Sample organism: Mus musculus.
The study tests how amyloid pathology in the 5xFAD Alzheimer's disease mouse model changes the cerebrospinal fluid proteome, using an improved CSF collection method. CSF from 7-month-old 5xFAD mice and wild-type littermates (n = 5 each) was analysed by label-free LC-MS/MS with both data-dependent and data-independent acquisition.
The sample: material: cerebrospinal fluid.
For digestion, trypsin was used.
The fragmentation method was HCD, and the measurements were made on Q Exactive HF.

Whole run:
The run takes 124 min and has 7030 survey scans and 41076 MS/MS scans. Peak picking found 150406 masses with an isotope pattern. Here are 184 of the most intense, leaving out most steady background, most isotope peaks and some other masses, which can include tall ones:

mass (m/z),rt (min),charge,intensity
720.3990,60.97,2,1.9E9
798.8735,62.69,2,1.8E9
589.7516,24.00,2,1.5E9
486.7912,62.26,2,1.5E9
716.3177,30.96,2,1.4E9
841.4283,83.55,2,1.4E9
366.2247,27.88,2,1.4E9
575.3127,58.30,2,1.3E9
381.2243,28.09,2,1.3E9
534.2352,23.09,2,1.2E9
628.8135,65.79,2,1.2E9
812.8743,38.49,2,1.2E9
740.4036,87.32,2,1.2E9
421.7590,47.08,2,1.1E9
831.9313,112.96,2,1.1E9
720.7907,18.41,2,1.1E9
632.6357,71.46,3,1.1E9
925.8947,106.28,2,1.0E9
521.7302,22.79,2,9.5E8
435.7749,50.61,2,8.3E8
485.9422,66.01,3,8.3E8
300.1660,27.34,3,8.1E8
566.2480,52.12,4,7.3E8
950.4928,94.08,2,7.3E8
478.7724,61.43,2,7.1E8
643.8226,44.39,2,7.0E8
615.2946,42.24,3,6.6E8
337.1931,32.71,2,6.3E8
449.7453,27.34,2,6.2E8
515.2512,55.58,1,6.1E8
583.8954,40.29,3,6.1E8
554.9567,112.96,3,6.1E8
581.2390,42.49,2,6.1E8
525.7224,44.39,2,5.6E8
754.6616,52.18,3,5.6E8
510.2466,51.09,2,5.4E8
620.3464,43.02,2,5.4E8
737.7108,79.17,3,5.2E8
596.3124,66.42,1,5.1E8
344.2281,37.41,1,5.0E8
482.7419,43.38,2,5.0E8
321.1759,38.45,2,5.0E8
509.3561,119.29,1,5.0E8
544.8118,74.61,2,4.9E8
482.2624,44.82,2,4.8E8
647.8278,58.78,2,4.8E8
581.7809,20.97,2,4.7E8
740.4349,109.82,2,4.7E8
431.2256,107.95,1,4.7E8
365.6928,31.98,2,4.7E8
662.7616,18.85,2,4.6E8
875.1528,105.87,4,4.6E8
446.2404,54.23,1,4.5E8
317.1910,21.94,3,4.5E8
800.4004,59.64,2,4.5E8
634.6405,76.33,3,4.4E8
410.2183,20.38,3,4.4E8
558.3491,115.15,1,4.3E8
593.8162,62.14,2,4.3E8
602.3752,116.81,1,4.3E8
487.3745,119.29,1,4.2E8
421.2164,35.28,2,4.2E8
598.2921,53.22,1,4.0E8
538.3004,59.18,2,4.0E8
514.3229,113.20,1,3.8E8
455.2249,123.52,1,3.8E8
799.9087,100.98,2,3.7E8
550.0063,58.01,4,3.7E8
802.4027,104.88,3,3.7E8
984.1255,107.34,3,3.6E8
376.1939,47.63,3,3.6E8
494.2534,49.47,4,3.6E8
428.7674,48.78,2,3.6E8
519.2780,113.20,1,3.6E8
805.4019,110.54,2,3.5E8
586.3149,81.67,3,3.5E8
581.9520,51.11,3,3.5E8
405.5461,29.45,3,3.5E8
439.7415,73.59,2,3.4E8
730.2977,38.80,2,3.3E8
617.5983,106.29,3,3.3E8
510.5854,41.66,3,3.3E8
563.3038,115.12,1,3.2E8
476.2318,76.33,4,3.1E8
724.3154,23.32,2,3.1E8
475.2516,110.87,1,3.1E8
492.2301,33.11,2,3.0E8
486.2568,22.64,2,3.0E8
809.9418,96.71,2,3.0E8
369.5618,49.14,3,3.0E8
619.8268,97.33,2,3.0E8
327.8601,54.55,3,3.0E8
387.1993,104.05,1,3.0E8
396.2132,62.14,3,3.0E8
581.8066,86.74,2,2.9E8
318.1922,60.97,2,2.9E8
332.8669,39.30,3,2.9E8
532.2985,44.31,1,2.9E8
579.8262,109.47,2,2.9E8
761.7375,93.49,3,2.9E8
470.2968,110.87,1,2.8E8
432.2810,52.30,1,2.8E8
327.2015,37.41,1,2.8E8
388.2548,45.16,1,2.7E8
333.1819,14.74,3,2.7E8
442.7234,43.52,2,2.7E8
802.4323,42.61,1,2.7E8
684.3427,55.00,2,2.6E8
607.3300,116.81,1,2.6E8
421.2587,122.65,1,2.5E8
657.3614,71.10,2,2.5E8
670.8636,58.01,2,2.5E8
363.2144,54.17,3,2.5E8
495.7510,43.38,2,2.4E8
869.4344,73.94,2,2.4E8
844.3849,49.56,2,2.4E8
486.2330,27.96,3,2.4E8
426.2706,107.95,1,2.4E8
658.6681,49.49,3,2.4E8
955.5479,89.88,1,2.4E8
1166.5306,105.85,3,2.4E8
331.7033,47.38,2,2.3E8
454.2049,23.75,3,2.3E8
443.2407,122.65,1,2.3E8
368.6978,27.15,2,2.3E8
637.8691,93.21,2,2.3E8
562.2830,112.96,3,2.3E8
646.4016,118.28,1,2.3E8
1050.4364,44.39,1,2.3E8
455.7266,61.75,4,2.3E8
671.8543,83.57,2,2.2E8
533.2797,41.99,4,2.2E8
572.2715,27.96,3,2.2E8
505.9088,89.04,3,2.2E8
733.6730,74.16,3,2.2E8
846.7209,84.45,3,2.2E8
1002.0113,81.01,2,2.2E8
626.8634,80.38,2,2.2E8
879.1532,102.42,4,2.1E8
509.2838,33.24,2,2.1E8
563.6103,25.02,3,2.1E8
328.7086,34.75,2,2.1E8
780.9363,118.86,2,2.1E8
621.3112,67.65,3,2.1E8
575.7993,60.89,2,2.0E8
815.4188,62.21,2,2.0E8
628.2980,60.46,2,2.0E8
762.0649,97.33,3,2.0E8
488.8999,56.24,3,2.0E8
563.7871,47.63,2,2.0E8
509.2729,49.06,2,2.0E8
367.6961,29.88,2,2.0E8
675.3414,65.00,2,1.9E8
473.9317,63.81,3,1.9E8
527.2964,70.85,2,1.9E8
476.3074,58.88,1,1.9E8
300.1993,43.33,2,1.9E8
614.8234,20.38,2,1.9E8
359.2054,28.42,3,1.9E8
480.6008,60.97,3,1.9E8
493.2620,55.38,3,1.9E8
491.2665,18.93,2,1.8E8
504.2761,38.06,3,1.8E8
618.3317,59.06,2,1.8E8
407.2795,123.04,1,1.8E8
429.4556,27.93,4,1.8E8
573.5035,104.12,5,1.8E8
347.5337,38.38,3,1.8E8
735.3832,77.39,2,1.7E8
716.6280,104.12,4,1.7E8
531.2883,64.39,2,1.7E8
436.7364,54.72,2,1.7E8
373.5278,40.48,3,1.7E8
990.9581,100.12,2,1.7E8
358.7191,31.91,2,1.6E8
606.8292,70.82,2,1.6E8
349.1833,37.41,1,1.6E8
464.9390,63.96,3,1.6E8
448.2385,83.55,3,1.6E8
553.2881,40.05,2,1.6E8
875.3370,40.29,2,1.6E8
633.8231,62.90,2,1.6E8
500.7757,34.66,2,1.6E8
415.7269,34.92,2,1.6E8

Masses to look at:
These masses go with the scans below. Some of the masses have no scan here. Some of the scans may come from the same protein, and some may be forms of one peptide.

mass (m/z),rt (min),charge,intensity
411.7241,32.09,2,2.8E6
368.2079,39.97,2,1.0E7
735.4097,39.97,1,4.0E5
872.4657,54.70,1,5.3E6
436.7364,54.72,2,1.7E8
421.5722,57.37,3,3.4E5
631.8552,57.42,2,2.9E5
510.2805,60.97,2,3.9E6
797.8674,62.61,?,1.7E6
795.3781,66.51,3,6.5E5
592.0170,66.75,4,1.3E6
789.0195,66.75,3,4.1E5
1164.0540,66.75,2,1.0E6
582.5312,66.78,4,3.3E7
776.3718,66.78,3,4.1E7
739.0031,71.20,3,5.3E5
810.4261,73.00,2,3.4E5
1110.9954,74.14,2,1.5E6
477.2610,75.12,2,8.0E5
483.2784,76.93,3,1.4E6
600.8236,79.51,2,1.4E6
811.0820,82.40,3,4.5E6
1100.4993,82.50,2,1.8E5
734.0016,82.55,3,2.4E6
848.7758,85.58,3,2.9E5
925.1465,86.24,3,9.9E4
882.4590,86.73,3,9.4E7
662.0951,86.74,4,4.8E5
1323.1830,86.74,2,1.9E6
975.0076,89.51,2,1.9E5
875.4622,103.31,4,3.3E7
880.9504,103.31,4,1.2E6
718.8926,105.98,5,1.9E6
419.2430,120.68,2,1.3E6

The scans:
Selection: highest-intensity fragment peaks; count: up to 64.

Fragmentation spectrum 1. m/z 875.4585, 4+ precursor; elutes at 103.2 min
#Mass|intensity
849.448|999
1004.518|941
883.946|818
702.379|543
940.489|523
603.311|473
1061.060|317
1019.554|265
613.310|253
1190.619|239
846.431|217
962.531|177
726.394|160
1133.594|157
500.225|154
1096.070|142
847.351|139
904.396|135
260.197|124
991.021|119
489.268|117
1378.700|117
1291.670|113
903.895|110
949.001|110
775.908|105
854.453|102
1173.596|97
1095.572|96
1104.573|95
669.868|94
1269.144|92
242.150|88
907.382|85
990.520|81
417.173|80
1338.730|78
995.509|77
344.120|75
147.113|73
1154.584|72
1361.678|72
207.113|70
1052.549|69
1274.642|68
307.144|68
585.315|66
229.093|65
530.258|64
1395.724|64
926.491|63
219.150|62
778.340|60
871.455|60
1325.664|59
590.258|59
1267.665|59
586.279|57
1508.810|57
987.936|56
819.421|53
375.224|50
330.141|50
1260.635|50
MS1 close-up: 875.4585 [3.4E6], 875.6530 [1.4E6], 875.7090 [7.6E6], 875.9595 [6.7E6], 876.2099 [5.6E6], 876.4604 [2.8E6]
Leading candidate: SFQHLLQTLNRPDSELQLSTGNGLFVNNDLK
Probability: 0.99
Assigned peaks: [(147.113, "y1+"), (207.113, "a2+"), (229.093, "int(NN)"), (242.150, "int(LQ)"), (260.197, "y2+"), (330.141, "int(TGNG)"), (344.120, "int(NND)"), (375.224, "y3+"), (489.268, "y4+"), (500.225, "b4+"), (585.315, "a5+"), (586.279, "y5-NH3+"), (603.311, "y5+"), (613.310, "b5+"), (669.868, "b11++"), (702.379, "y6+"), (726.394, "b6+"), (775.908, "b13++"), (819.421, "b14++"), (846.431, "b23+++"), (849.448, "y7+"), (854.453, "b7+"), (883.946, "b15++"), (940.489, "b16++"), (962.531, "y8+"), (995.509, "b17-H2O++"), (1004.518, "b17++"), (1019.554, "y9+"), (1052.549, "b18-NH3++"), (1061.060, "b18++"), (1095.572, "b19-H2O++"), (1096.070, "b19-NH3++"), (1104.573, "b19++"), (1133.594, "y10+"), (1173.596, "y11-NH3+"), (1190.619, "y11+"), (1260.635, "b23-NH3++"), (1269.144, "b23++"), (1274.642, "y12-NH3+"), (1291.670, "y12+"), (1338.730, "b11+"), (1361.678, "y13-NH3+"), (1378.700, "y13+")]

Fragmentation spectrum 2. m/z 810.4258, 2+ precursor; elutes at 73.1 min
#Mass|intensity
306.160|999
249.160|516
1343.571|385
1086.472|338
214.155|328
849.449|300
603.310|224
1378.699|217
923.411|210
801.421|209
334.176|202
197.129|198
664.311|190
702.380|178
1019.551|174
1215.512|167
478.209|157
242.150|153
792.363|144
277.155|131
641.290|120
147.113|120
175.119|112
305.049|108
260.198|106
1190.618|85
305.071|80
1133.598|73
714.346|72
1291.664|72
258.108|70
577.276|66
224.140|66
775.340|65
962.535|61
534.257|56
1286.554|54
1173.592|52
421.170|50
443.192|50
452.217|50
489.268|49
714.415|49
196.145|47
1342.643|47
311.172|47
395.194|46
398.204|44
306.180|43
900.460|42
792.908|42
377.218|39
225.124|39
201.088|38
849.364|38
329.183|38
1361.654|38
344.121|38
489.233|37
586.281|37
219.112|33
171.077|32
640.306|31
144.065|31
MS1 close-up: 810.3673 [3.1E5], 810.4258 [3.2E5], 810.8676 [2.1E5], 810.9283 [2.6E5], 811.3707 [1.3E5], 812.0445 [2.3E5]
Relative to scan 1, this peptide measures about 1878.97 Da lighter. Recurring here: that scan's y6+, y7+, y8+, y9+, y10+, y11+, y12+ and y13+.
Leading candidate: QLSTGNGLFVNNDLK
Probability: 0.99
Assigned peaks: [(147.113, "y1+"), (214.155, "a2+"), (224.140, "b2-H2O+"), (225.124, "b2-NH3+"), (242.150, "b2+"), (260.198, "y2+"), (311.172, "b3-H2O+"), (329.183, "b3+"), (344.121, "int(NND)"), (443.192, "int(VNND)"), (489.268, "y4+"), (586.281, "y5-NH3+"), (603.310, "y5+"), (640.306, "b7-H2O+"), (641.290, "b7-NH3+"), (702.380, "y6+"), (801.421, "precursor-H2O++"), (849.449, "y7+"), (900.460, "b9-H2O+"), (962.535, "y8+"), (1019.551, "y9+"), (1133.598, "y10+"), (1173.592, "y11-NH3+"), (1190.618, "y11+"), (1291.664, "y12+"), (1342.643, "b13-H2O+"), (1378.699, "y13+")]

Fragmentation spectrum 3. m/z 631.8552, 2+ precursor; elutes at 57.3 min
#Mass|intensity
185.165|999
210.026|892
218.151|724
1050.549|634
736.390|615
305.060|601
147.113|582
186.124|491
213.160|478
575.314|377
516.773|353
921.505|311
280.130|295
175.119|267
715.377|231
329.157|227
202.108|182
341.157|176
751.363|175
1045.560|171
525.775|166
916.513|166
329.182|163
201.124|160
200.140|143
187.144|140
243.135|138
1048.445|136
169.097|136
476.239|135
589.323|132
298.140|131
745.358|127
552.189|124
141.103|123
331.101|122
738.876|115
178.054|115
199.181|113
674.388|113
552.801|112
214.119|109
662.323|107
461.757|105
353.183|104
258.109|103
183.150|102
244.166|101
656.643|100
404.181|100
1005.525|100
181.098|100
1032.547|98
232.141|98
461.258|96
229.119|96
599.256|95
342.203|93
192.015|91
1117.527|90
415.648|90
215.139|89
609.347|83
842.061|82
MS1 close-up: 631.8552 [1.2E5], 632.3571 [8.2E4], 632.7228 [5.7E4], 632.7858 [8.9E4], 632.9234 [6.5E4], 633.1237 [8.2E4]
Leading candidate: LVEK[Carbamidomethyl]FLEEAK
Probability: 0.90
Assigned peaks: [(147.113, "y1+"), (185.165, "a2+"), (200.140, "y2-H2O+"), (201.124, "y2-NH3+"), (213.160, "b2+"), (215.139, "int(LE-CO)"), (218.151, "y2+"), (229.119, "int(VE)"), (243.135, "int(LE)"), (329.182, "y3-H2O+"), (342.203, "b3+"), (461.258, "y7++"), (461.757, "y7++ iso1"), (476.239, "y4+"), (516.773, "y8-H2O++"), (525.775, "y8++"), (575.314, "y9++"), (589.323, "y5+"), (674.388, "b5+"), (736.390, "y6+"), (916.513, "b7+"), (921.505, "y7+"), (1032.547, "y8-H2O+"), (1045.560, "b8+"), (1050.549, "y8+")]

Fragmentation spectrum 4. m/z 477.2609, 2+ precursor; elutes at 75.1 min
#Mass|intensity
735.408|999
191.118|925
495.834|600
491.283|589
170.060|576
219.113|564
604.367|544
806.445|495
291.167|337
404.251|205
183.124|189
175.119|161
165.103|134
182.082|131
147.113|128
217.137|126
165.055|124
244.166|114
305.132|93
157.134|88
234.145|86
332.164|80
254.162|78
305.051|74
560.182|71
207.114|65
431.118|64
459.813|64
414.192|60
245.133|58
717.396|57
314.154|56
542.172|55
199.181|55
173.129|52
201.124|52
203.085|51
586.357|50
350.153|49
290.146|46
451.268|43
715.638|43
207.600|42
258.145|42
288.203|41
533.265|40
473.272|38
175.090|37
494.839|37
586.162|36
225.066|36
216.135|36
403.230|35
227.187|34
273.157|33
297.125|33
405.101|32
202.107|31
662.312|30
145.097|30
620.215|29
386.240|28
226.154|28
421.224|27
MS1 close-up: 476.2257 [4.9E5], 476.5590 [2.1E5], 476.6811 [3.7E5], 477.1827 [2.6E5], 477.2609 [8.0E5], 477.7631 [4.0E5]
Leading candidate: FAMLSLGSK
Probability: 0.99
Assigned peaks: [(147.113, "y1+"), (173.129, "int(LS-CO)"), (175.090, "int(AM-CO)"), (191.118, "a2+"), (201.124, "int(LS)"), (203.085, "int(AM)"), (216.135, "y2-H2O+"), (217.137, "int(ML-CO)"), (219.113, "b2+"), (234.145, "y2+"), (245.133, "int(ML)"), (258.145, "int(SLG)"), (273.157, "y3-H2O+"), (291.167, "y3+"), (314.154, "int(MLS-H2O)"), (332.164, "int(MLS)"), (350.153, "b3+"), (386.240, "y4-H2O+"), (404.251, "y4+"), (473.272, "y5-H2O+"), (491.283, "y5+"), (586.357, "y6-H2O+"), (604.367, "y6+"), (717.396, "y7-H2O+"), (735.408, "y7+"), (806.445, "y8+")]

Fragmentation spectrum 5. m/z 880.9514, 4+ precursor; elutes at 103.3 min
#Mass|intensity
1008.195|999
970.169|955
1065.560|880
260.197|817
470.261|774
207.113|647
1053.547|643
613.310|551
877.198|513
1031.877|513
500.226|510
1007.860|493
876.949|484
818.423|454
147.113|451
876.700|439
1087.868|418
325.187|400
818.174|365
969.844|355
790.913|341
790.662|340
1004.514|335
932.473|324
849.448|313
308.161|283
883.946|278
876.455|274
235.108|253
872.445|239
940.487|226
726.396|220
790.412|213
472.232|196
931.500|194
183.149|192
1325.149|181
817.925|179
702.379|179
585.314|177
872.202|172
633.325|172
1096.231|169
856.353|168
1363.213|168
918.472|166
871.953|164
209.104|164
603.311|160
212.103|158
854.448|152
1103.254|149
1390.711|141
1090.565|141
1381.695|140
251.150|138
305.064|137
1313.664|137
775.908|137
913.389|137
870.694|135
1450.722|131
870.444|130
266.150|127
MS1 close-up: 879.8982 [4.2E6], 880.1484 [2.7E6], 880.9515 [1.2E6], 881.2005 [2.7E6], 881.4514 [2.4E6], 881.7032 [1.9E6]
Leading candidate: no peptide assigned

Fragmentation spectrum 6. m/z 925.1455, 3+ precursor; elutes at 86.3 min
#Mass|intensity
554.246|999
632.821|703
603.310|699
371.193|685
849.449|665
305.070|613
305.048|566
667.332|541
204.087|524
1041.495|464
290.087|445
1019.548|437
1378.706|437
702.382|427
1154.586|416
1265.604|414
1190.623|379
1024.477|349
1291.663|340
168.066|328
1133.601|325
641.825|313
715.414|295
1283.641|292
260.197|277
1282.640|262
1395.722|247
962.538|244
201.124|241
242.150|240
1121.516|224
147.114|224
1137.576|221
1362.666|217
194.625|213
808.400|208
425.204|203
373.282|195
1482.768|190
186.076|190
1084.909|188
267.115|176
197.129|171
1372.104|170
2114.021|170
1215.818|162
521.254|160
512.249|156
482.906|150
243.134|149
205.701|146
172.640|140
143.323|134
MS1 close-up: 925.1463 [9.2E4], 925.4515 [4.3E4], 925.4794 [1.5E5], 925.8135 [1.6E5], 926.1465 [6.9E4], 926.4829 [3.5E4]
Compared with scan 1, this peptide measures about 725.39 Da lighter. Shared peaks include that scan's y6+, y7+, y8+, y9+, y10+, y11+, y12+ and y13+. Shifted by that mass, divided by the ion's charge: that scan's b15++ to 521.254 (b9++ here), b17++ to 641.825 (b11++ here).
Leading candidate: QTLNRPDSELQLSTGNGLFVNNDLK
Probability: 0.99
Assigned peaks: [(147.114, "y1+"), (201.124, "int(LS)"), (242.150, "int(LQ)"), (243.134, "int(EL)"), (260.197, "y2+"), (371.193, "int(ELQ)"), (512.249, "b9-H2O++"), (521.254, "b9++"), (603.310, "y5+"), (632.821, "b11-H2O++"), (641.825, "b11++"), (702.382, "y6+"), (808.400, "b7-NH3+"), (849.449, "y7+"), (962.538, "y8+"), (1019.548, "y9+"), (1024.477, "b9-NH3+"), (1041.495, "b9+"), (1133.601, "y10+"), (1137.576, "b10-NH3+"), (1154.586, "b10+"), (1190.623, "y11+"), (1265.604, "b11-NH3+"), (1282.640, "b11+"), (1283.641, "b11+ iso1"), (1291.663, "y12+"), (1378.706, "y13+"), (1395.722, "b12+"), (1482.768, "b13+")]

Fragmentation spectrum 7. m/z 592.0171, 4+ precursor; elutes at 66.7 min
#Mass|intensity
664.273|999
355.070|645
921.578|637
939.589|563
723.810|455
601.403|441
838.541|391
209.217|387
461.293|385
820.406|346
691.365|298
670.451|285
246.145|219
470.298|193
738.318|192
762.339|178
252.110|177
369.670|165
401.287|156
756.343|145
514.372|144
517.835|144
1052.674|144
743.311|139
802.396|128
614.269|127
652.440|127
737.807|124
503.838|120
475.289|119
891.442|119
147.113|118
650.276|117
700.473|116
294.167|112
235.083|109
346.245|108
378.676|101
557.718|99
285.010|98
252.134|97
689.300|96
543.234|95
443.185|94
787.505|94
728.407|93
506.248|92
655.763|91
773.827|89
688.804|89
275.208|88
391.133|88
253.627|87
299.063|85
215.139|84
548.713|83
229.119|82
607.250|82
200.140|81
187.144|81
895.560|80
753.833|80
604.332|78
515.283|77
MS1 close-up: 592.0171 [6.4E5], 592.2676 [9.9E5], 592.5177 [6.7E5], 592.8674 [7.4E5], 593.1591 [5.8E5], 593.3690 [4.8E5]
Leading candidate: unknown

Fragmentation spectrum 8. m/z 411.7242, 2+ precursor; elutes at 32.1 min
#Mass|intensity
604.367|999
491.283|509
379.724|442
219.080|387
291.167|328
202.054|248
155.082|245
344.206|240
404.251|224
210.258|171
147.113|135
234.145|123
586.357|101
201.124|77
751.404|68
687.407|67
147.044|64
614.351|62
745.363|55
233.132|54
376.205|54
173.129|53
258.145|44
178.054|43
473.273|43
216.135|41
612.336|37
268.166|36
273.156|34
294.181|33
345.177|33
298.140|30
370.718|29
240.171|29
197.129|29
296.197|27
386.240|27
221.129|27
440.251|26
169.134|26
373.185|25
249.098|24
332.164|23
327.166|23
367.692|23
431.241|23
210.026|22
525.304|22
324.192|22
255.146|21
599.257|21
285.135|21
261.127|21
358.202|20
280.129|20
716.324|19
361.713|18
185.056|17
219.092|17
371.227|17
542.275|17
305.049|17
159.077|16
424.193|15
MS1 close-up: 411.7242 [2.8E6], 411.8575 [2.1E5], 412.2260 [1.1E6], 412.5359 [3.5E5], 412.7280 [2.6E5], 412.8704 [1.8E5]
Compared with scan 4, this peptide measures about 131.07 Da lighter. Shared peaks include that scan's y1+, y2+, y3+, y4+, y5+ and y6+. Shifted by that mass: that scan's b3+ to 219.080 (b2+ here).
Leading candidate: AM[Oxidation]LSLGSK
Probability: 0.99
Assigned peaks: [(147.113, "y1+"), (155.082, "b2-CH4SO+"), (173.129, "int(LS-CO)"), (201.124, "int(LS)"), (216.135, "y2-H2O+"), (219.080, "b2+"), (233.132, "int(M[Oxidation]L-CO)"), (234.145, "y2+"), (258.145, "int(SLG)"), (261.127, "int(M[Oxidation]L)"), (268.166, "b3-CH4SO+"), (273.156, "y3-H2O+"), (291.167, "y3+"), (332.164, "b3+"), (344.206, "y7-CH4SO++"), (345.177, "int(SLGS)"), (367.692, "y7-NH3++"), (371.227, "int(LSLG)"), (376.205, "y7++"), (379.724, "precursor-CH4SO++"), (386.240, "y4-H2O+"), (404.251, "y4+"), (473.273, "y5-H2O+"), (491.283, "y5+"), (525.304, "b6-CH4SO+"), (586.357, "y6-H2O+"), (604.367, "y6+"), (612.336, "b7-CH4SO+"), (687.407, "y7-CH4SO+"), (751.404, "y7+")]

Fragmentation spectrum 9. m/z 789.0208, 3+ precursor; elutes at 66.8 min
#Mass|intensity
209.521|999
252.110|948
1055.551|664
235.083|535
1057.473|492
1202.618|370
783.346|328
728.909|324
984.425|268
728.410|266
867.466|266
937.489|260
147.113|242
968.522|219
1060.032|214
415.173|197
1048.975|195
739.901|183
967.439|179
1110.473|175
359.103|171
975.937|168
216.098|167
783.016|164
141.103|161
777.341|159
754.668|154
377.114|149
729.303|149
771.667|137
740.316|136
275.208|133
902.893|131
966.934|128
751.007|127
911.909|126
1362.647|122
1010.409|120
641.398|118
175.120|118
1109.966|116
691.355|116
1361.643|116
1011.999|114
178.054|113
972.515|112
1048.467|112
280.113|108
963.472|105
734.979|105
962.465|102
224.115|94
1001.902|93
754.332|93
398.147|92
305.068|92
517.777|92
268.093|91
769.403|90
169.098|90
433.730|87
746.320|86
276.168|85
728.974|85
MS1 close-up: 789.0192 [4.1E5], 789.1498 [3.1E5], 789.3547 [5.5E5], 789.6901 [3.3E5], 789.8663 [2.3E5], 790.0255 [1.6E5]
Leading candidate: NHYQAEVFSVNFAESEEAKK with a calcium ion in place of two protons (+37.947 Da); the site is not settled
Probability: 0.40
Assigned peaks: [(147.113, "y1+"), (224.115, "a2+"), (235.083, "b2-NH3+"), (252.110, "b2+"), (275.208, "y2+"), (398.147, "b3-NH3+"), (415.173, "b3+"), (691.355, "y6+"), (729.303, "b12-NH3++"), (751.007, "y19+++"), (783.016, "precursor-H2O+++"), (783.346, "precursor-NH3+++"), (911.909, "y16++"), (966.934, "y17-H2O++"), (967.439, "y17-NH3++"), (975.937, "y17++"), (1001.902, "b17-NH3++"), (1010.409, "b17++"), (1048.467, "y18-H2O++"), (1048.975, "y18-NH3++"), (1057.473, "y18++"), (1109.966, "b19++"), (1110.473, "b19++ iso1")]

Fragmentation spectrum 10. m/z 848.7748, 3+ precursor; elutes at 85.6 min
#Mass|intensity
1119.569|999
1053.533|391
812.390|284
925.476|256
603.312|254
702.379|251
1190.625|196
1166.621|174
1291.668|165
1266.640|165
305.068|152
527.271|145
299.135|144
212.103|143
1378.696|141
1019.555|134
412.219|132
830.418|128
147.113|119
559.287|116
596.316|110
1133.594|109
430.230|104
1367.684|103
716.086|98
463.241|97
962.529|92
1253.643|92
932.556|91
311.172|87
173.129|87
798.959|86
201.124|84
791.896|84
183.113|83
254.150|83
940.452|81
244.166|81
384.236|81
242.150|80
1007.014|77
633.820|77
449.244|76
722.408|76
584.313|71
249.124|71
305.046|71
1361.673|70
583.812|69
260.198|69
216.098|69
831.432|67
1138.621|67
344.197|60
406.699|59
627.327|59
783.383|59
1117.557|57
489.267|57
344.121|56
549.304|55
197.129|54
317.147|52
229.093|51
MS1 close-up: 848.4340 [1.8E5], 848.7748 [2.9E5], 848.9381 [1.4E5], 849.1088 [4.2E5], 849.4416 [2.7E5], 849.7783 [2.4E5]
Relative to scan 6, this peptide measures about 229.11 Da lighter. The peaks in common include that scan's y5+, y6+, y8+, y9+, y10+, y11+, y12+ and y13+. Moved by the same mass, divided by the ion's charge: scan 6's b9+ to 812.390 (b7+ here), b9++ to 406.699 (b7++ here), b10+ to 925.476 (b8+ here), b11+ to 1053.533 (b9+ here), b11++ to 527.271 (b9++ here).
Leading candidate: LNRPDSELQLSTGNGLFVNNDLK
Probability: 0.99
Assigned peaks: [(147.113, "y1+"), (173.129, "int(LS-CO)"), (183.113, "int(LS-H2O)"), (201.124, "int(LS)"), (229.093, "int(NN)"), (242.150, "int(LQ)"), (260.198, "y2+"), (344.121, "int(NND)"), (384.236, "b3+"), (406.699, "b7++"), (430.230, "int(QLST)"), (463.241, "b8++"), (489.267, "y4+"), (527.271, "b9++"), (583.812, "b10++"), (584.313, "b10++ iso1"), (596.316, "b5+"), (603.312, "y5+"), (627.327, "b11++"), (702.379, "y6+"), (783.383, "b15-NH3++"), (791.896, "b15++"), (812.390, "b7+"), (831.432, "y7-H2O+"), (925.476, "b8+"), (962.529, "y8+"), (1019.555, "y9+"), (1053.533, "b9+"), (1133.594, "y10+"), (1138.621, "a10+"), (1166.621, "b10+"), (1190.625, "y11+"), (1253.643, "b11+"), (1291.668, "y12+"), (1361.673, "y13-NH3+"), (1378.696, "y13+")]

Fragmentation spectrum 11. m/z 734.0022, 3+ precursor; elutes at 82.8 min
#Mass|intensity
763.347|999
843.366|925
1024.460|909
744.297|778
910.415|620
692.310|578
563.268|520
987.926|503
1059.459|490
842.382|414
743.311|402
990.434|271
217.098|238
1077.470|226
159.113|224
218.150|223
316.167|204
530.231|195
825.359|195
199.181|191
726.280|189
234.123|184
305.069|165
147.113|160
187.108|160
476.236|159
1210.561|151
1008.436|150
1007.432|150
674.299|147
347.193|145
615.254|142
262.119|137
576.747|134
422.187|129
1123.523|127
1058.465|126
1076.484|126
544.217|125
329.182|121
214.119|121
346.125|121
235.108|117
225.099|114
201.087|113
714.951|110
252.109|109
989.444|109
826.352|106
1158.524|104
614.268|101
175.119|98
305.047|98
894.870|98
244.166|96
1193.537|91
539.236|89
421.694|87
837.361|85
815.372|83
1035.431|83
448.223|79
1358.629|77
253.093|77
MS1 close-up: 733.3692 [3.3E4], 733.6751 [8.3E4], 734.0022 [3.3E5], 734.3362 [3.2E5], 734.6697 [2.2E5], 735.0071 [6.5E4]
Leading candidate: N[Deamidated]HYQAEVFSVNFAESEEAK
Probability: 0.95
Assigned peaks: [(147.113, "y1+"), (159.113, "int(SV-CO)"), (187.108, "int(SV)"), (201.087, "int(AE)"), (214.119, "int(VN)"), (217.098, "int(FS-H2O)"), (218.150, "y2+"), (225.099, "a2+"), (234.123, "int(NF-CO)"), (235.108, "int(FS)"), (253.093, "b2+"), (262.119, "int(NF)"), (329.182, "y3-H2O+"), (346.125, "int(ESE)"), (347.193, "y3+"), (422.187, "b7++"), (448.223, "int(FSVN)"), (476.236, "y4+"), (530.231, "b9-H2O++"), (539.236, "b9++"), (544.217, "b4+"), (563.268, "y5+"), (615.254, "b5+"), (674.299, "y6-H2O+"), (692.310, "y6+"), (726.280, "b6-H2O+"), (744.297, "b6+"), (763.347, "y7+"), (815.372, "a7+"), (825.359, "b7-H2O+"), (843.366, "b7+"), (910.415, "y8+"), (990.434, "b8+"), (1007.432, "y9-NH3+"), (1008.436, "y9-NH3+ iso1"), (1024.460, "y9+"), (1059.459, "b9-H2O+"), (1077.470, "b9+"), (1123.523, "y10+"), (1158.524, "b10-H2O+"), (1193.537, "y11-NH3+"), (1210.561, "y11+")]

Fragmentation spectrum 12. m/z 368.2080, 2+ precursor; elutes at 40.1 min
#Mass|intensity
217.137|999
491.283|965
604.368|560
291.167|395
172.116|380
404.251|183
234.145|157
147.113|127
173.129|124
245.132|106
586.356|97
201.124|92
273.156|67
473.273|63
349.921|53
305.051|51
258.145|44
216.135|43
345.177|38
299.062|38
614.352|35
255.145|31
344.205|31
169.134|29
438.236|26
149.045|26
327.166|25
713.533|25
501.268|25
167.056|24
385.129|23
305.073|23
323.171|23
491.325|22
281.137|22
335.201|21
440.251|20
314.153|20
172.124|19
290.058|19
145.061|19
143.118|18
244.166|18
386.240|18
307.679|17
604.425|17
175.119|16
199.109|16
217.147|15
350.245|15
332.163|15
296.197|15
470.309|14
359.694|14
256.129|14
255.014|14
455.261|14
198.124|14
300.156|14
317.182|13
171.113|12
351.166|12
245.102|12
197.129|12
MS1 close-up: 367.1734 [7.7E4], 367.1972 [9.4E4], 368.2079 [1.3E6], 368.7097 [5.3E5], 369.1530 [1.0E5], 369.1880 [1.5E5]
Compared with scan 4, this peptide measures about 218.11 Da lighter. Recurring here: scan 4's y1+, y2+, y3+, y4+, y5+ and y6+.
Leading candidate: MLSLGSK
Probability: 0.99
Assigned peaks: [(143.118, "int(LG-CO)"), (145.061, "int(GS)"), (147.113, "y1+"), (171.113, "int(LG)"), (173.129, "int(LS-CO)"), (201.124, "int(LS)"), (216.135, "y2-H2O+"), (217.137, "a2+"), (234.145, "y2+"), (245.132, "b2+"), (258.145, "int(SLG)"), (273.156, "y3-H2O+"), (291.167, "y3+"), (314.153, "b3-H2O+"), (332.163, "b3+"), (345.177, "int(SLGS)"), (359.694, "precursor-NH3++"), (386.240, "y4-H2O+"), (404.251, "y4+"), (473.273, "y5-H2O+"), (491.283, "y5+"), (586.356, "y6-H2O+"), (604.368, "y6+")]

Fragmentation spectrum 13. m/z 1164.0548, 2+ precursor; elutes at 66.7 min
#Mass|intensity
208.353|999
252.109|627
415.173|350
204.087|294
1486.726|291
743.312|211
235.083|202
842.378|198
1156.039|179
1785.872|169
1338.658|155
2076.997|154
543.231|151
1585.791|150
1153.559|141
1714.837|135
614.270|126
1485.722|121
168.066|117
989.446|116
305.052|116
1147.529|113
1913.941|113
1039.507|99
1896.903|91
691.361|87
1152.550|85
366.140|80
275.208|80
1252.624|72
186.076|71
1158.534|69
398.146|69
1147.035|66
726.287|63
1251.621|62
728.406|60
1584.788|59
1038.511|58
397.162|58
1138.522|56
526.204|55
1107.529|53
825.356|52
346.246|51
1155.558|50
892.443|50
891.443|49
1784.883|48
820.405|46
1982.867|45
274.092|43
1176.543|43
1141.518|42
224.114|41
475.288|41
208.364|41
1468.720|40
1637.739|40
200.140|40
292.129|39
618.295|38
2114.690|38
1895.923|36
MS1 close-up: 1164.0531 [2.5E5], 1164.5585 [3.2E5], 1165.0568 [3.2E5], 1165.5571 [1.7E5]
Leading candidate: NHYQAEVFSVNFAESEEAKK
Probability: 0.99
Assigned peaks: [(200.140, "int(AK)"), (224.114, "a2+"), (235.083, "b2-NH3+"), (252.109, "b2+"), (275.208, "y2+"), (292.129, "int(YQ)"), (346.246, "y3+"), (397.162, "b3-H2O+"), (398.146, "b3-NH3+"), (415.173, "b3+"), (475.288, "y4+"), (526.204, "b4-NH3+"), (543.231, "b4+"), (614.270, "b5+"), (691.361, "y6+"), (726.287, "b6-NH3+"), (743.312, "b6+"), (820.405, "y7+"), (825.356, "b7-NH3+"), (842.378, "b7+"), (891.443, "y8+"), (892.443, "y8+ iso1"), (989.446, "b8+"), (1038.511, "y9+"), (1152.550, "y10+"), (1158.534, "b10-NH3+"), (1251.621, "y11+"), (1252.624, "y11+ iso1"), (1338.658, "y12+"), (1485.722, "y13+"), (1584.788, "y14+"), (1784.883, "y16+")]

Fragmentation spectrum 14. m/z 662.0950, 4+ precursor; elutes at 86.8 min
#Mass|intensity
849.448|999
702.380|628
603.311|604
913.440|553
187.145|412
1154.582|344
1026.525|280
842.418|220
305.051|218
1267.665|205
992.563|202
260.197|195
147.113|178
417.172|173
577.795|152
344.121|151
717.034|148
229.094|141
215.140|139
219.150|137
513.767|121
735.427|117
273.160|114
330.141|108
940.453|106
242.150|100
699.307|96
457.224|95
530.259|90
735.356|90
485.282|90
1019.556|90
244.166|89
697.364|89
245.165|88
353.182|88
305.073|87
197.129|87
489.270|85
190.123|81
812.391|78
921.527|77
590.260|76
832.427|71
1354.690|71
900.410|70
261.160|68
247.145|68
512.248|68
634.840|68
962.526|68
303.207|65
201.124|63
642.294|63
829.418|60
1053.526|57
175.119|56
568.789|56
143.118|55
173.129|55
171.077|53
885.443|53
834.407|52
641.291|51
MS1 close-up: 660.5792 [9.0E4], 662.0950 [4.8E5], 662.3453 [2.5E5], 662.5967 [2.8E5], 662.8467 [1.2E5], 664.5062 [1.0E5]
Compared with scan 10, the neutral mass is about 101.05 Da heavier. Shared peaks include that scan's y1+, y2+, y4+, y5+, y6+, y8+ and y9+. Moved by the same mass, divided by the ion's charge: that scan's b3+ to 485.282 (b4+ here), b5+ to 697.364 (b6+ here), b7+ to 913.440 (b8+ here), b7++ to 457.224 (b8++ here), b8+ to 1026.525 (b9+ here).
Leading candidate: TLNRPDSELQLSTGNGLFVNNDLK
Probability: 0.99
Assigned peaks: [(147.113, "y1+"), (173.129, "int(LS-CO)"), (187.145, "a2+"), (197.129, "b2-H2O+"), (201.124, "int(LS)"), (215.140, "b2+"), (219.150, "int(FV-CO)"), (229.094, "int(NN)"), (242.150, "int(LQ)"), (247.145, "int(FV)"), (260.197, "y2+"), (261.160, "int(LF)"), (330.141, "int(TGNG)"), (344.121, "int(NND)"), (457.224, "b8++"), (485.282, "b4+"), (489.270, "y4+"), (513.767, "b9++"), (568.789, "b10-H2O++"), (577.795, "b10++"), (603.311, "y5+"), (697.364, "b6+"), (702.380, "y6+"), (832.427, "y7-NH3+"), (842.418, "b16++"), (849.448, "y7+"), (885.443, "a8+"), (913.440, "b8+"), (962.526, "y8+"), (1019.556, "y9+"), (1026.525, "b9+"), (1154.582, "b10+"), (1267.665, "b11+"), (1354.690, "b12+")]

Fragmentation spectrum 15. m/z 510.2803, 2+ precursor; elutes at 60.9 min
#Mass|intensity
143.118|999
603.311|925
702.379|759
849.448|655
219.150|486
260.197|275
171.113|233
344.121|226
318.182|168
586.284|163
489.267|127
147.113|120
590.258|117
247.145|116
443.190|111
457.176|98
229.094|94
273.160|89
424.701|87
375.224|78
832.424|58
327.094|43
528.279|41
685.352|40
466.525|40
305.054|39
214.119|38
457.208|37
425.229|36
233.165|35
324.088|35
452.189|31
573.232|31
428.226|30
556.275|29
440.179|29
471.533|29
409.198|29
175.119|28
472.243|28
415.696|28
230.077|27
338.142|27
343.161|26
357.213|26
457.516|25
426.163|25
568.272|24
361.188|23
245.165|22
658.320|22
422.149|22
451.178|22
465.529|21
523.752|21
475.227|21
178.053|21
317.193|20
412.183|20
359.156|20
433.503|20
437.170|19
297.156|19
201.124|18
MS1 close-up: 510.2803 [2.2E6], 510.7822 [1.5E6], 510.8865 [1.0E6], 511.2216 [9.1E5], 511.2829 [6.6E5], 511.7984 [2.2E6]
Relative to scan 2, the neutral mass is about 600.29 Da lighter. Shared peaks include scan 2's y1+, y2+, y4+, y5+, y6+ and y7+.
Leading candidate: GLFVNNDLK
Probability: 0.99
Assigned peaks: [(143.118, "a2+"), (147.113, "y1+"), (171.113, "b2+"), (214.119, "int(VN)"), (219.150, "int(FV-CO)"), (229.094, "int(NN)"), (230.077, "int(ND)"), (247.145, "int(FV)"), (260.197, "y2+"), (318.182, "b3+"), (343.161, "int(NDL)"), (344.121, "int(NND)"), (357.213, "y3-H2O+"), (361.188, "int(FVN)"), (375.224, "y3+"), (425.229, "y7++"), (443.190, "int(VNND)"), (457.208, "int(NNDL)"), (472.243, "y4-NH3+"), (475.227, "int(FVNN)"), (489.267, "y4+"), (586.284, "y5-NH3+"), (603.311, "y5+"), (685.352, "y6-NH3+"), (702.379, "y6+"), (832.424, "y7-NH3+"), (849.448, "y7+")]

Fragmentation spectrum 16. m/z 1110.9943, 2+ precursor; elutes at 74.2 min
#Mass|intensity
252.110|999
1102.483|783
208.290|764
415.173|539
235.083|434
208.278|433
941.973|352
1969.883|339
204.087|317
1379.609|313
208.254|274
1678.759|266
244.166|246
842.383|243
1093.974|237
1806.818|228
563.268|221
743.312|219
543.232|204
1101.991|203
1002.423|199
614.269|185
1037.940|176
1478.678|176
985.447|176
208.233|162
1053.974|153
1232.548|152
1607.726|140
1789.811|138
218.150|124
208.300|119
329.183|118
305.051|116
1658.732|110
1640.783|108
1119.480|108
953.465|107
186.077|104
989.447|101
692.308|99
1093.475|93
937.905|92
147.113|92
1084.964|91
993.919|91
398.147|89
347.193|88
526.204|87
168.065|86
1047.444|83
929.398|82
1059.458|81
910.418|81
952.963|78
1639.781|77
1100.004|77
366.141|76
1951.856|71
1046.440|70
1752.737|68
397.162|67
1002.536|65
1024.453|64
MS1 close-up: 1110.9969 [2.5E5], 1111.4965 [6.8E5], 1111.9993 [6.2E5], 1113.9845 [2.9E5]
Leading candidate: no peptide assigned

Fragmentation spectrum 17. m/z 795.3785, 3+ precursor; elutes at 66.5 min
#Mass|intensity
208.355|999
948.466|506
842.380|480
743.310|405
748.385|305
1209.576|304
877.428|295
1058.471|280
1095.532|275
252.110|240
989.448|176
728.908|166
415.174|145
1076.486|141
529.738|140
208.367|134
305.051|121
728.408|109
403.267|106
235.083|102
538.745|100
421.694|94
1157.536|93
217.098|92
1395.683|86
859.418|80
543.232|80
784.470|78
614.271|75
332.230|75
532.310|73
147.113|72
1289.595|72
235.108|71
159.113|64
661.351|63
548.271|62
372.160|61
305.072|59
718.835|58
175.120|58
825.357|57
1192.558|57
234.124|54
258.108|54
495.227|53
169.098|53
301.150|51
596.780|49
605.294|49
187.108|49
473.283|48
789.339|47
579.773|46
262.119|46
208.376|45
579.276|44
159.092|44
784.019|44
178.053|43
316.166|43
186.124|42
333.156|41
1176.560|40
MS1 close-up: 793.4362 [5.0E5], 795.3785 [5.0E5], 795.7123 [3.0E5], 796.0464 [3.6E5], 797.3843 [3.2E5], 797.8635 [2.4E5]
Against scan 13, this peptide measures about 57.02 Da heavier. Shared peaks include that scan's b2+, b3+, b4+, b5+, b6+, b7+ and b8+. Moved by the same mass: scan 13's y2+ to 332.230, y3+ to 403.267, y4+ to 532.310, y6+ to 748.385, y7+ to 877.428.
Leading candidate: NHYQAEVFSVNFAESEEAK[Carbamidomethyl]K
Probability: 0.75
Other candidates: NHYQAEVFSVNFAESEEAKK[Carbamidomethyl], 0.10
Assigned peaks, assuming the first: [(147.113, "y1+"), (159.113, "int(SV-CO)"), (169.098, "int(SV-H2O)"), (187.108, "int(SV)"), (217.098, "int(FS-H2O)"), (234.124, "int(NF-CO)"), (235.083, "b2-NH3+"), (235.108, "int(FS)"), (252.110, "b2+"), (262.119, "int(NF)"), (301.150, "int(SVN)"), (332.230, "y2+"), (333.156, "int(NFA)"), (372.160, "b6++"), (403.267, "y3+"), (415.174, "b3+"), (421.694, "b7++"), (495.227, "b8++"), (529.738, "b9-H2O++"), (532.310, "y4+"), (538.745, "b9++"), (543.232, "b4+"), (548.271, "y9++"), (579.276, "b10-H2O++"), (579.773, "b10-H2O++ iso1"), (596.780, "y10-NH3++"), (605.294, "y10++"), (614.271, "b5+"), (661.351, "y5+"), (718.835, "b12++"), (743.310, "b6+"), (748.385, "y6+"), (825.357, "b7-NH3+"), (842.380, "b7+"), (859.418, "y7-H2O+"), (877.428, "y7+"), (948.466, "y8+"), (989.448, "b8+"), (1058.471, "b9-H2O+"), (1076.486, "b9+"), (1095.532, "y9+"), (1157.536, "b10-H2O+"), (1192.558, "y10-NH3+"), (1209.576, "y10+"), (1289.595, "b11+"), (1395.683, "y12+")]

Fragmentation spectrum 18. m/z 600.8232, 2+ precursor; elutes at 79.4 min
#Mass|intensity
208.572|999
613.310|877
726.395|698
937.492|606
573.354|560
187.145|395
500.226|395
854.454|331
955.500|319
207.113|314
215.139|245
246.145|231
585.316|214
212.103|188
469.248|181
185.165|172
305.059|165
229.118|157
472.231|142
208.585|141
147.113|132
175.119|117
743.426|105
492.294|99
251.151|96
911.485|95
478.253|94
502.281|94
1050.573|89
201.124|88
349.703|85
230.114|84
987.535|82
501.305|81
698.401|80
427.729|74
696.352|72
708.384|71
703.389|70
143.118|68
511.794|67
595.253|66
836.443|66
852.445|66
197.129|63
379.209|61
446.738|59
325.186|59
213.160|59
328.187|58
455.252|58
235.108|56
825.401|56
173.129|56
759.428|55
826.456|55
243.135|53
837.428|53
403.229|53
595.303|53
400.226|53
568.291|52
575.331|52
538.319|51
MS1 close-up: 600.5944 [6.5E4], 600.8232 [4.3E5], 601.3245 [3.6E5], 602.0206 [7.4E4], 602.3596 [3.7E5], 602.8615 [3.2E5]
Against scan 1, this peptide measures about 2298.17 Da lighter. The peaks in common include scan 1's b4+, b5+, b6+ and b7+.
Leading candidate: SFQHLLQTLN
Probability: 0.99
Assigned peaks: [(187.145, "int(TL-CO)"), (197.129, "int(TL-H2O)"), (207.113, "a2+"), (212.103, "int(QT-H2O)"), (215.139, "int(TL)"), (229.118, "y2-NH3+"), (230.114, "int(QT)"), (235.108, "b2+"), (246.145, "y2+"), (251.151, "int(HL)"), (379.209, "int(QHL)"), (427.729, "b7++"), (469.248, "b8-H2O++"), (472.231, "a4+"), (478.253, "b8++"), (492.294, "int(QHLL)"), (500.226, "b4+"), (585.316, "a5+"), (595.303, "b5-H2O+"), (613.310, "b5+"), (698.401, "a6+"), (708.384, "b6-H2O+"), (726.395, "b6+"), (826.456, "a7+"), (836.443, "b7-H2O+"), (837.428, "b7-NH3+"), (854.454, "b7+"), (937.492, "b8-H2O+"), (955.500, "b8+"), (1050.573, "b9-H2O+")]

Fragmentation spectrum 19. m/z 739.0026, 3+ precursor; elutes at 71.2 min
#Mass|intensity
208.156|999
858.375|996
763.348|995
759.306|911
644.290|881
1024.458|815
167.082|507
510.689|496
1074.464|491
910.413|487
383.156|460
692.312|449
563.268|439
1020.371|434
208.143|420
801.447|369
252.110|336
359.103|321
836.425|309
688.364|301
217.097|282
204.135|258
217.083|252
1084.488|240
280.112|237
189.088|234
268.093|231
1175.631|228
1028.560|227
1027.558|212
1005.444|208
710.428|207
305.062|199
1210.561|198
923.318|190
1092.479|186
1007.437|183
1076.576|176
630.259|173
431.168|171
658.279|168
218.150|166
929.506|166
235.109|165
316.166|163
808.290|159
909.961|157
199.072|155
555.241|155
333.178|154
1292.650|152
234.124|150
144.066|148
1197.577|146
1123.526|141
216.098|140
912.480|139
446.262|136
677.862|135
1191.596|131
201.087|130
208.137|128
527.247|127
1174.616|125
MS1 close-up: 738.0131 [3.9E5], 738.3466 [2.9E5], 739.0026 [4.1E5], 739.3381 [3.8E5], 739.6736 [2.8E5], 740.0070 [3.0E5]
Leading candidate: NH[Oxidation]YQAEVFSVNFAESEEAK
Probability: 0.45
Assigned peaks: [(189.088, "int(ES-CO)"), (199.072, "int(ES-H2O)"), (201.087, "int(AE)"), (217.083, "int(ES)"), (217.097, "int(FS-H2O)"), (218.150, "y2+"), (235.109, "int(FS)"), (431.168, "b3+"), (563.268, "y5+"), (630.259, "b5+"), (644.290, "b11-H2O++"), (692.312, "y6+"), (759.306, "b6+"), (763.348, "y7+"), (858.375, "b7+"), (910.413, "y8+"), (1005.444, "b8+"), (1007.437, "y9-NH3+"), (1024.458, "y9+"), (1074.464, "b9-H2O+"), (1092.479, "b9+"), (1123.526, "y10+"), (1210.561, "y11+")]

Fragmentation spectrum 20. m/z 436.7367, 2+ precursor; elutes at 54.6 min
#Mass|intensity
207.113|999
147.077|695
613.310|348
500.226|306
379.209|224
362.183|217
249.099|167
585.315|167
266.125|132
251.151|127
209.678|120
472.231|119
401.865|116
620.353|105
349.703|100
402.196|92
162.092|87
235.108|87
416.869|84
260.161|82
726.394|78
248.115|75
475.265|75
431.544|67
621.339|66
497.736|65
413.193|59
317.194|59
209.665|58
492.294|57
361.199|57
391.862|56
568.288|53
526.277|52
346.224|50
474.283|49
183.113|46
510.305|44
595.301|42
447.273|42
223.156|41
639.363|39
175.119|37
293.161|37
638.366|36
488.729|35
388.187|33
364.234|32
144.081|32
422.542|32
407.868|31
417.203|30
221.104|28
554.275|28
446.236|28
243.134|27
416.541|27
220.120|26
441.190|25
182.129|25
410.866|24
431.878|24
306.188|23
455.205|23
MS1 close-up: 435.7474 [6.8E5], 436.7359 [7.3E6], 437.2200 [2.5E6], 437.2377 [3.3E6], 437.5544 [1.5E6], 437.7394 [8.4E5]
Relative to scan 18, this peptide measures about 328.17 Da lighter. Recurring here: that scan's b2+, b4+, b5+ and b6+.
Leading candidate: SFQHLLQ
Probability: 0.95
Assigned peaks: [(147.077, "y1+"), (207.113, "a2+"), (223.156, "int(HL-CO)"), (235.108, "b2+"), (243.134, "y2-NH3+"), (251.151, "int(HL)"), (260.161, "y2+"), (266.125, "int(QH)"), (364.234, "int(HLL)"), (379.209, "int(QHL)"), (413.193, "int(FQH)"), (472.231, "a4+"), (492.294, "y4-H2O+"), (500.226, "b4+"), (510.305, "y4+"), (526.277, "int(FQHL)"), (585.315, "a5+"), (595.301, "b5-H2O+"), (613.310, "b5+"), (621.339, "y5-NH3+"), (638.366, "y5+"), (726.394, "b6+")]

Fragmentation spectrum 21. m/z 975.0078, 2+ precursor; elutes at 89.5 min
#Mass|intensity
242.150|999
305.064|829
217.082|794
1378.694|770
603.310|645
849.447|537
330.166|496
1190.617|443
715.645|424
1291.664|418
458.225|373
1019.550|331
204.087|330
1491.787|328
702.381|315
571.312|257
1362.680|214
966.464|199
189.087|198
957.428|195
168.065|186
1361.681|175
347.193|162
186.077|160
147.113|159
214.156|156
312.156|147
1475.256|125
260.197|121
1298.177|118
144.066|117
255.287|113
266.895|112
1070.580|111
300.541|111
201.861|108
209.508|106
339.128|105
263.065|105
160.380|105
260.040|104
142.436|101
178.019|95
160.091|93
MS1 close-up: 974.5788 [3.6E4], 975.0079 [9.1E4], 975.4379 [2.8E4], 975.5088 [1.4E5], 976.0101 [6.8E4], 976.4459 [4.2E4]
Against scan 2, the neutral mass is about 329.16 Da heavier. The peaks in common include that scan's y2+, y5+, y6+, y7+, y9+, y11+, y12+ and y13+. Shifted by that mass: that scan's b2+ to 571.312 (b5+ here).
Leading candidate: SELQLSTGNGLFVNNDLK
Probability: 0.99
Assigned peaks: [(147.113, "y1+"), (189.087, "a2+"), (214.156, "int(LQ-CO)"), (217.082, "b2+"), (242.150, "int(LQ)"), (260.197, "y2+"), (312.156, "b3-H2O+"), (330.166, "b3+"), (458.225, "b4+"), (571.312, "b5+"), (603.310, "y5+"), (702.381, "y6+"), (849.447, "y7+"), (1019.550, "y9+"), (1190.617, "y11+"), (1291.664, "y12+"), (1361.681, "y13-NH3+"), (1362.680, "y13-NH3+ iso1"), (1378.694, "y13+"), (1491.787, "y14+")]

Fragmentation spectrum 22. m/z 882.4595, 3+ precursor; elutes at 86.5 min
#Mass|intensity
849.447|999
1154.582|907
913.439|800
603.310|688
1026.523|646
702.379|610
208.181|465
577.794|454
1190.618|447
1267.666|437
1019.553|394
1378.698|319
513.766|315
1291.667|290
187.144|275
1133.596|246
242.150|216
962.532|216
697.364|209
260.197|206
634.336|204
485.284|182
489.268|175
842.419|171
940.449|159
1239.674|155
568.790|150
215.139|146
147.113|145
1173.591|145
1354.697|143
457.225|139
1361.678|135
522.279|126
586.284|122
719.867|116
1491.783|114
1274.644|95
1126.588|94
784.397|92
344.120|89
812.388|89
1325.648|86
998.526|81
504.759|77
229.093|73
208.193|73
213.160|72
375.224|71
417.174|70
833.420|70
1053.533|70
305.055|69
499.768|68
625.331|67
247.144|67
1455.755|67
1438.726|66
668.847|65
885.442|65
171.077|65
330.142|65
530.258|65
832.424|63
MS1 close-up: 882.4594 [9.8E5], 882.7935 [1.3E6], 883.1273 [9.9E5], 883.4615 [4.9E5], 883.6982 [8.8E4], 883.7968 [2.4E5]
The same neutral mass as scan 14, at another charge and at about the same time. Shared peaks include that scan's y1+, y2+, y4+, y5+, y6+, y7+, y8+ and y9+.
Leading candidate: TLNRPDSELQLSTGNGLFVNNDLK
Probability: 0.99
Assigned peaks: [(147.113, "y1+"), (187.144, "a2+"), (215.139, "b2+"), (229.093, "int(NN)"), (242.150, "int(LQ)"), (247.144, "int(FV)"), (260.197, "y2+"), (330.142, "int(TGNG)"), (344.120, "int(NND)"), (375.224, "y3+"), (457.225, "b8++"), (485.284, "b4+"), (489.268, "y4+"), (504.759, "b9-H2O++"), (513.766, "b9++"), (568.790, "b10-H2O++"), (577.794, "b10++"), (586.284, "y5-NH3+"), (603.310, "y5+"), (625.331, "b11-H2O++"), (634.336, "b11++"), (668.847, "b12-H2O++"), (697.364, "b6+"), (702.379, "y6+"), (719.867, "b13-NH3++"), (784.397, "b7+"), (832.424, "y7-NH3+"), (833.420, "b16-H2O++"), (842.419, "b16++"), (849.447, "y7+"), (885.442, "a8+"), (913.439, "b8+"), (962.532, "y8+"), (998.526, "a9+"), (1019.553, "y9+"), (1026.523, "b9+"), (1126.588, "a10+"), (1133.596, "y10+"), (1154.582, "b10+"), (1173.591, "y11-NH3+"), (1190.618, "y11+"), (1239.674, "a11+"), (1267.666, "b11+"), (1274.644, "y12-NH3+"), (1291.667, "y12+"), (1354.697, "b12+"), (1361.678, "y13-NH3+"), (1378.698, "y13+"), (1438.726, "b13-NH3+"), (1455.755, "b13+"), (1491.783, "y14+")]

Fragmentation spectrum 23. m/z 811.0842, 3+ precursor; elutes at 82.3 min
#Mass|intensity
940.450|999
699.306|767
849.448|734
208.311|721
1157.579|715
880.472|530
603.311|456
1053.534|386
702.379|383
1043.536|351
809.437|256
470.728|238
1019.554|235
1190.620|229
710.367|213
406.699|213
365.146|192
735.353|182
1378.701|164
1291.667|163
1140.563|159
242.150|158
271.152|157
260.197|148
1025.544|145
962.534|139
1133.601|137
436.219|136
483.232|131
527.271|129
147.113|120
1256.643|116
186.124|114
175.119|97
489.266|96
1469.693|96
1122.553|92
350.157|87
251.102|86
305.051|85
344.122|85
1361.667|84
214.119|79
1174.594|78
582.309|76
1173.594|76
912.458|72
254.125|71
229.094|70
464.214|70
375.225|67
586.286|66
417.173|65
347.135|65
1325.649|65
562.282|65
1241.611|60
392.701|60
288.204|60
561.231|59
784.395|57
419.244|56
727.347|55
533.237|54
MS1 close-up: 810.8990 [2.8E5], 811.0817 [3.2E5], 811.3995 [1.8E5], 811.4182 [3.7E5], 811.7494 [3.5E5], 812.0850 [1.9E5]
Relative to scan 10, this peptide measures about 113.07 Da lighter. Recurring here: scan 10's y5+, y6+, y8+, y9+, y10+, y11+, y12+ and y13+. Moved by the same mass, divided by the ion's charge: scan 10's b5+ to 483.232 (b4+ here), b7+ to 699.306 (b6+ here), b7++ to 350.157 (b6++ here), b8++ to 406.699 (b7++ here), b9+ to 940.450 (b8+ here).
Leading candidate: NRPDSELQLSTGNGLFVNNDLK
Probability: 0.99
Assigned peaks: [(147.113, "y1+"), (186.124, "int(VN-CO)"), (214.119, "int(VN)"), (229.094, "int(NN)"), (242.150, "int(LQ)"), (254.125, "b2-NH3+"), (260.197, "y2+"), (271.152, "b2+"), (344.122, "int(NND)"), (350.157, "b6++"), (375.225, "y3+"), (406.699, "b7++"), (470.728, "b8++"), (483.232, "b4+"), (489.266, "y4+"), (527.271, "b9++"), (586.286, "y5-NH3+"), (603.311, "y5+"), (699.306, "b6+"), (702.379, "y6+"), (735.353, "b14++"), (849.448, "y7+"), (912.458, "a8+"), (940.450, "b8+"), (962.534, "y8+"), (1019.554, "y9+"), (1025.544, "a9+"), (1053.534, "b9+"), (1122.553, "b10-H2O+"), (1133.601, "y10+"), (1140.563, "b10+"), (1173.594, "y11-NH3+"), (1174.594, "y11-NH3+ iso1"), (1190.620, "y11+"), (1241.611, "b11+"), (1291.667, "y12+"), (1361.667, "y13-NH3+"), (1378.701, "y13+"), (1469.693, "b14+")]

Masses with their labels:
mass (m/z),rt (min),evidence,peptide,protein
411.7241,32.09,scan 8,AM[Oxidation]LSLGSK,Serpina1c (or a close relative)
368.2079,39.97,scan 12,MLSLGSK,Serpina1c (or a close relative)
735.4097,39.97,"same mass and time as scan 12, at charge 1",MLSLGSK,Serpina1c (or a close relative)
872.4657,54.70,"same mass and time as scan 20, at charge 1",SFQHLLQ,Serpina1c (or a close relative)
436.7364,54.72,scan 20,SFQHLLQ,Serpina1c (or a close relative)
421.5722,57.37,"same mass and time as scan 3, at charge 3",LVEK[Carbamidomethyl]FLEEAK,Serpina1c (or a close relative)
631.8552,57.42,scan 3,LVEK[Carbamidomethyl]FLEEAK,Serpina1c (or a close relative)
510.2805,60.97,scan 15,GLFVNNDLK,Serpina1c (or a close relative)
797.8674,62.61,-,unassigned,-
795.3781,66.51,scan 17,NHYQAEVFSVNFAESEEAK[Carbamidomethyl]K (site uncertain),Serpina1c (or a close relative)
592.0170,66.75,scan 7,unassigned,-
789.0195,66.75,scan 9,"NHYQAEVFSVNFAESEEAKK and a calcium ion in place of two protons (+37.947 Da), position not fixed by the fragments (only a guess)","Serpina1c (or a close relative), if the peptide is right"
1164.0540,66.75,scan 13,NHYQAEVFSVNFAESEEAKK,Serpina1c (or a close relative)
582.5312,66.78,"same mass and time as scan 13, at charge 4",NHYQAEVFSVNFAESEEAKK,Serpina1c (or a close relative)
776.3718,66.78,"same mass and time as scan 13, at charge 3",NHYQAEVFSVNFAESEEAKK,Serpina1c (or a close relative)
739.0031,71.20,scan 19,NH[Oxidation]YQAEVFSVNFAESEEAK (only a guess),"Serpina1c (or a close relative), if the peptide is right"
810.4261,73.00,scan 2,QLSTGNGLFVNNDLK,Serpina1c (or a close relative)
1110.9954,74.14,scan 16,unassigned,-
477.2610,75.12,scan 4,FAMLSLGSK,Serpina1c (or a close relative)
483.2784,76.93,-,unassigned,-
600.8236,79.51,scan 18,SFQHLLQTLN,Serpina1c (or a close relative)
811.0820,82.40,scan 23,NRPDSELQLSTGNGLFVNNDLK,Serpina1c (or a close relative)
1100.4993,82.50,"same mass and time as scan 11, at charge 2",N[Deamidated]HYQAEVFSVNFAESEEAK,Serpina1c (or a close relative)
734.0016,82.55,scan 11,N[Deamidated]HYQAEVFSVNFAESEEAK,Serpina1c (or a close relative)
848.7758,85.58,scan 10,LNRPDSELQLSTGNGLFVNNDLK,Serpina1c (or a close relative)
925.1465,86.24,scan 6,QTLNRPDSELQLSTGNGLFVNNDLK,Serpina1c (or a close relative)
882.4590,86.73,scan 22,TLNRPDSELQLSTGNGLFVNNDLK,Serpina1c (or a close relative)
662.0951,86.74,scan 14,TLNRPDSELQLSTGNGLFVNNDLK,Serpina1c (or a close relative)
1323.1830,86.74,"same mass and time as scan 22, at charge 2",TLNRPDSELQLSTGNGLFVNNDLK,Serpina1c (or a close relative)
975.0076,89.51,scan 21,SELQLSTGNGLFVNNDLK,Serpina1c (or a close relative)
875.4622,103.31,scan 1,SFQHLLQTLNRPDSELQLSTGNGLFVNNDLK,Serpina1c (or a close relative)
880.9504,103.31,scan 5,unassigned,-
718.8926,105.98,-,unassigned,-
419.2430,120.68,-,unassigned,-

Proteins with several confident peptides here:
- Scans 1, 2, 3, 4, 6, 8, 10, 11, 12, 13, 14, 15, 17, 18, 20, 21, 22 and 23: 16 peptides of Alpha-1-antitrypsin 1-3 (Serpina1c, Q00896). These scans cover residues 79-87 and 113-173 of its 412 residues. Each could also come from a close relative. Scans 9 and 19 may belong here too.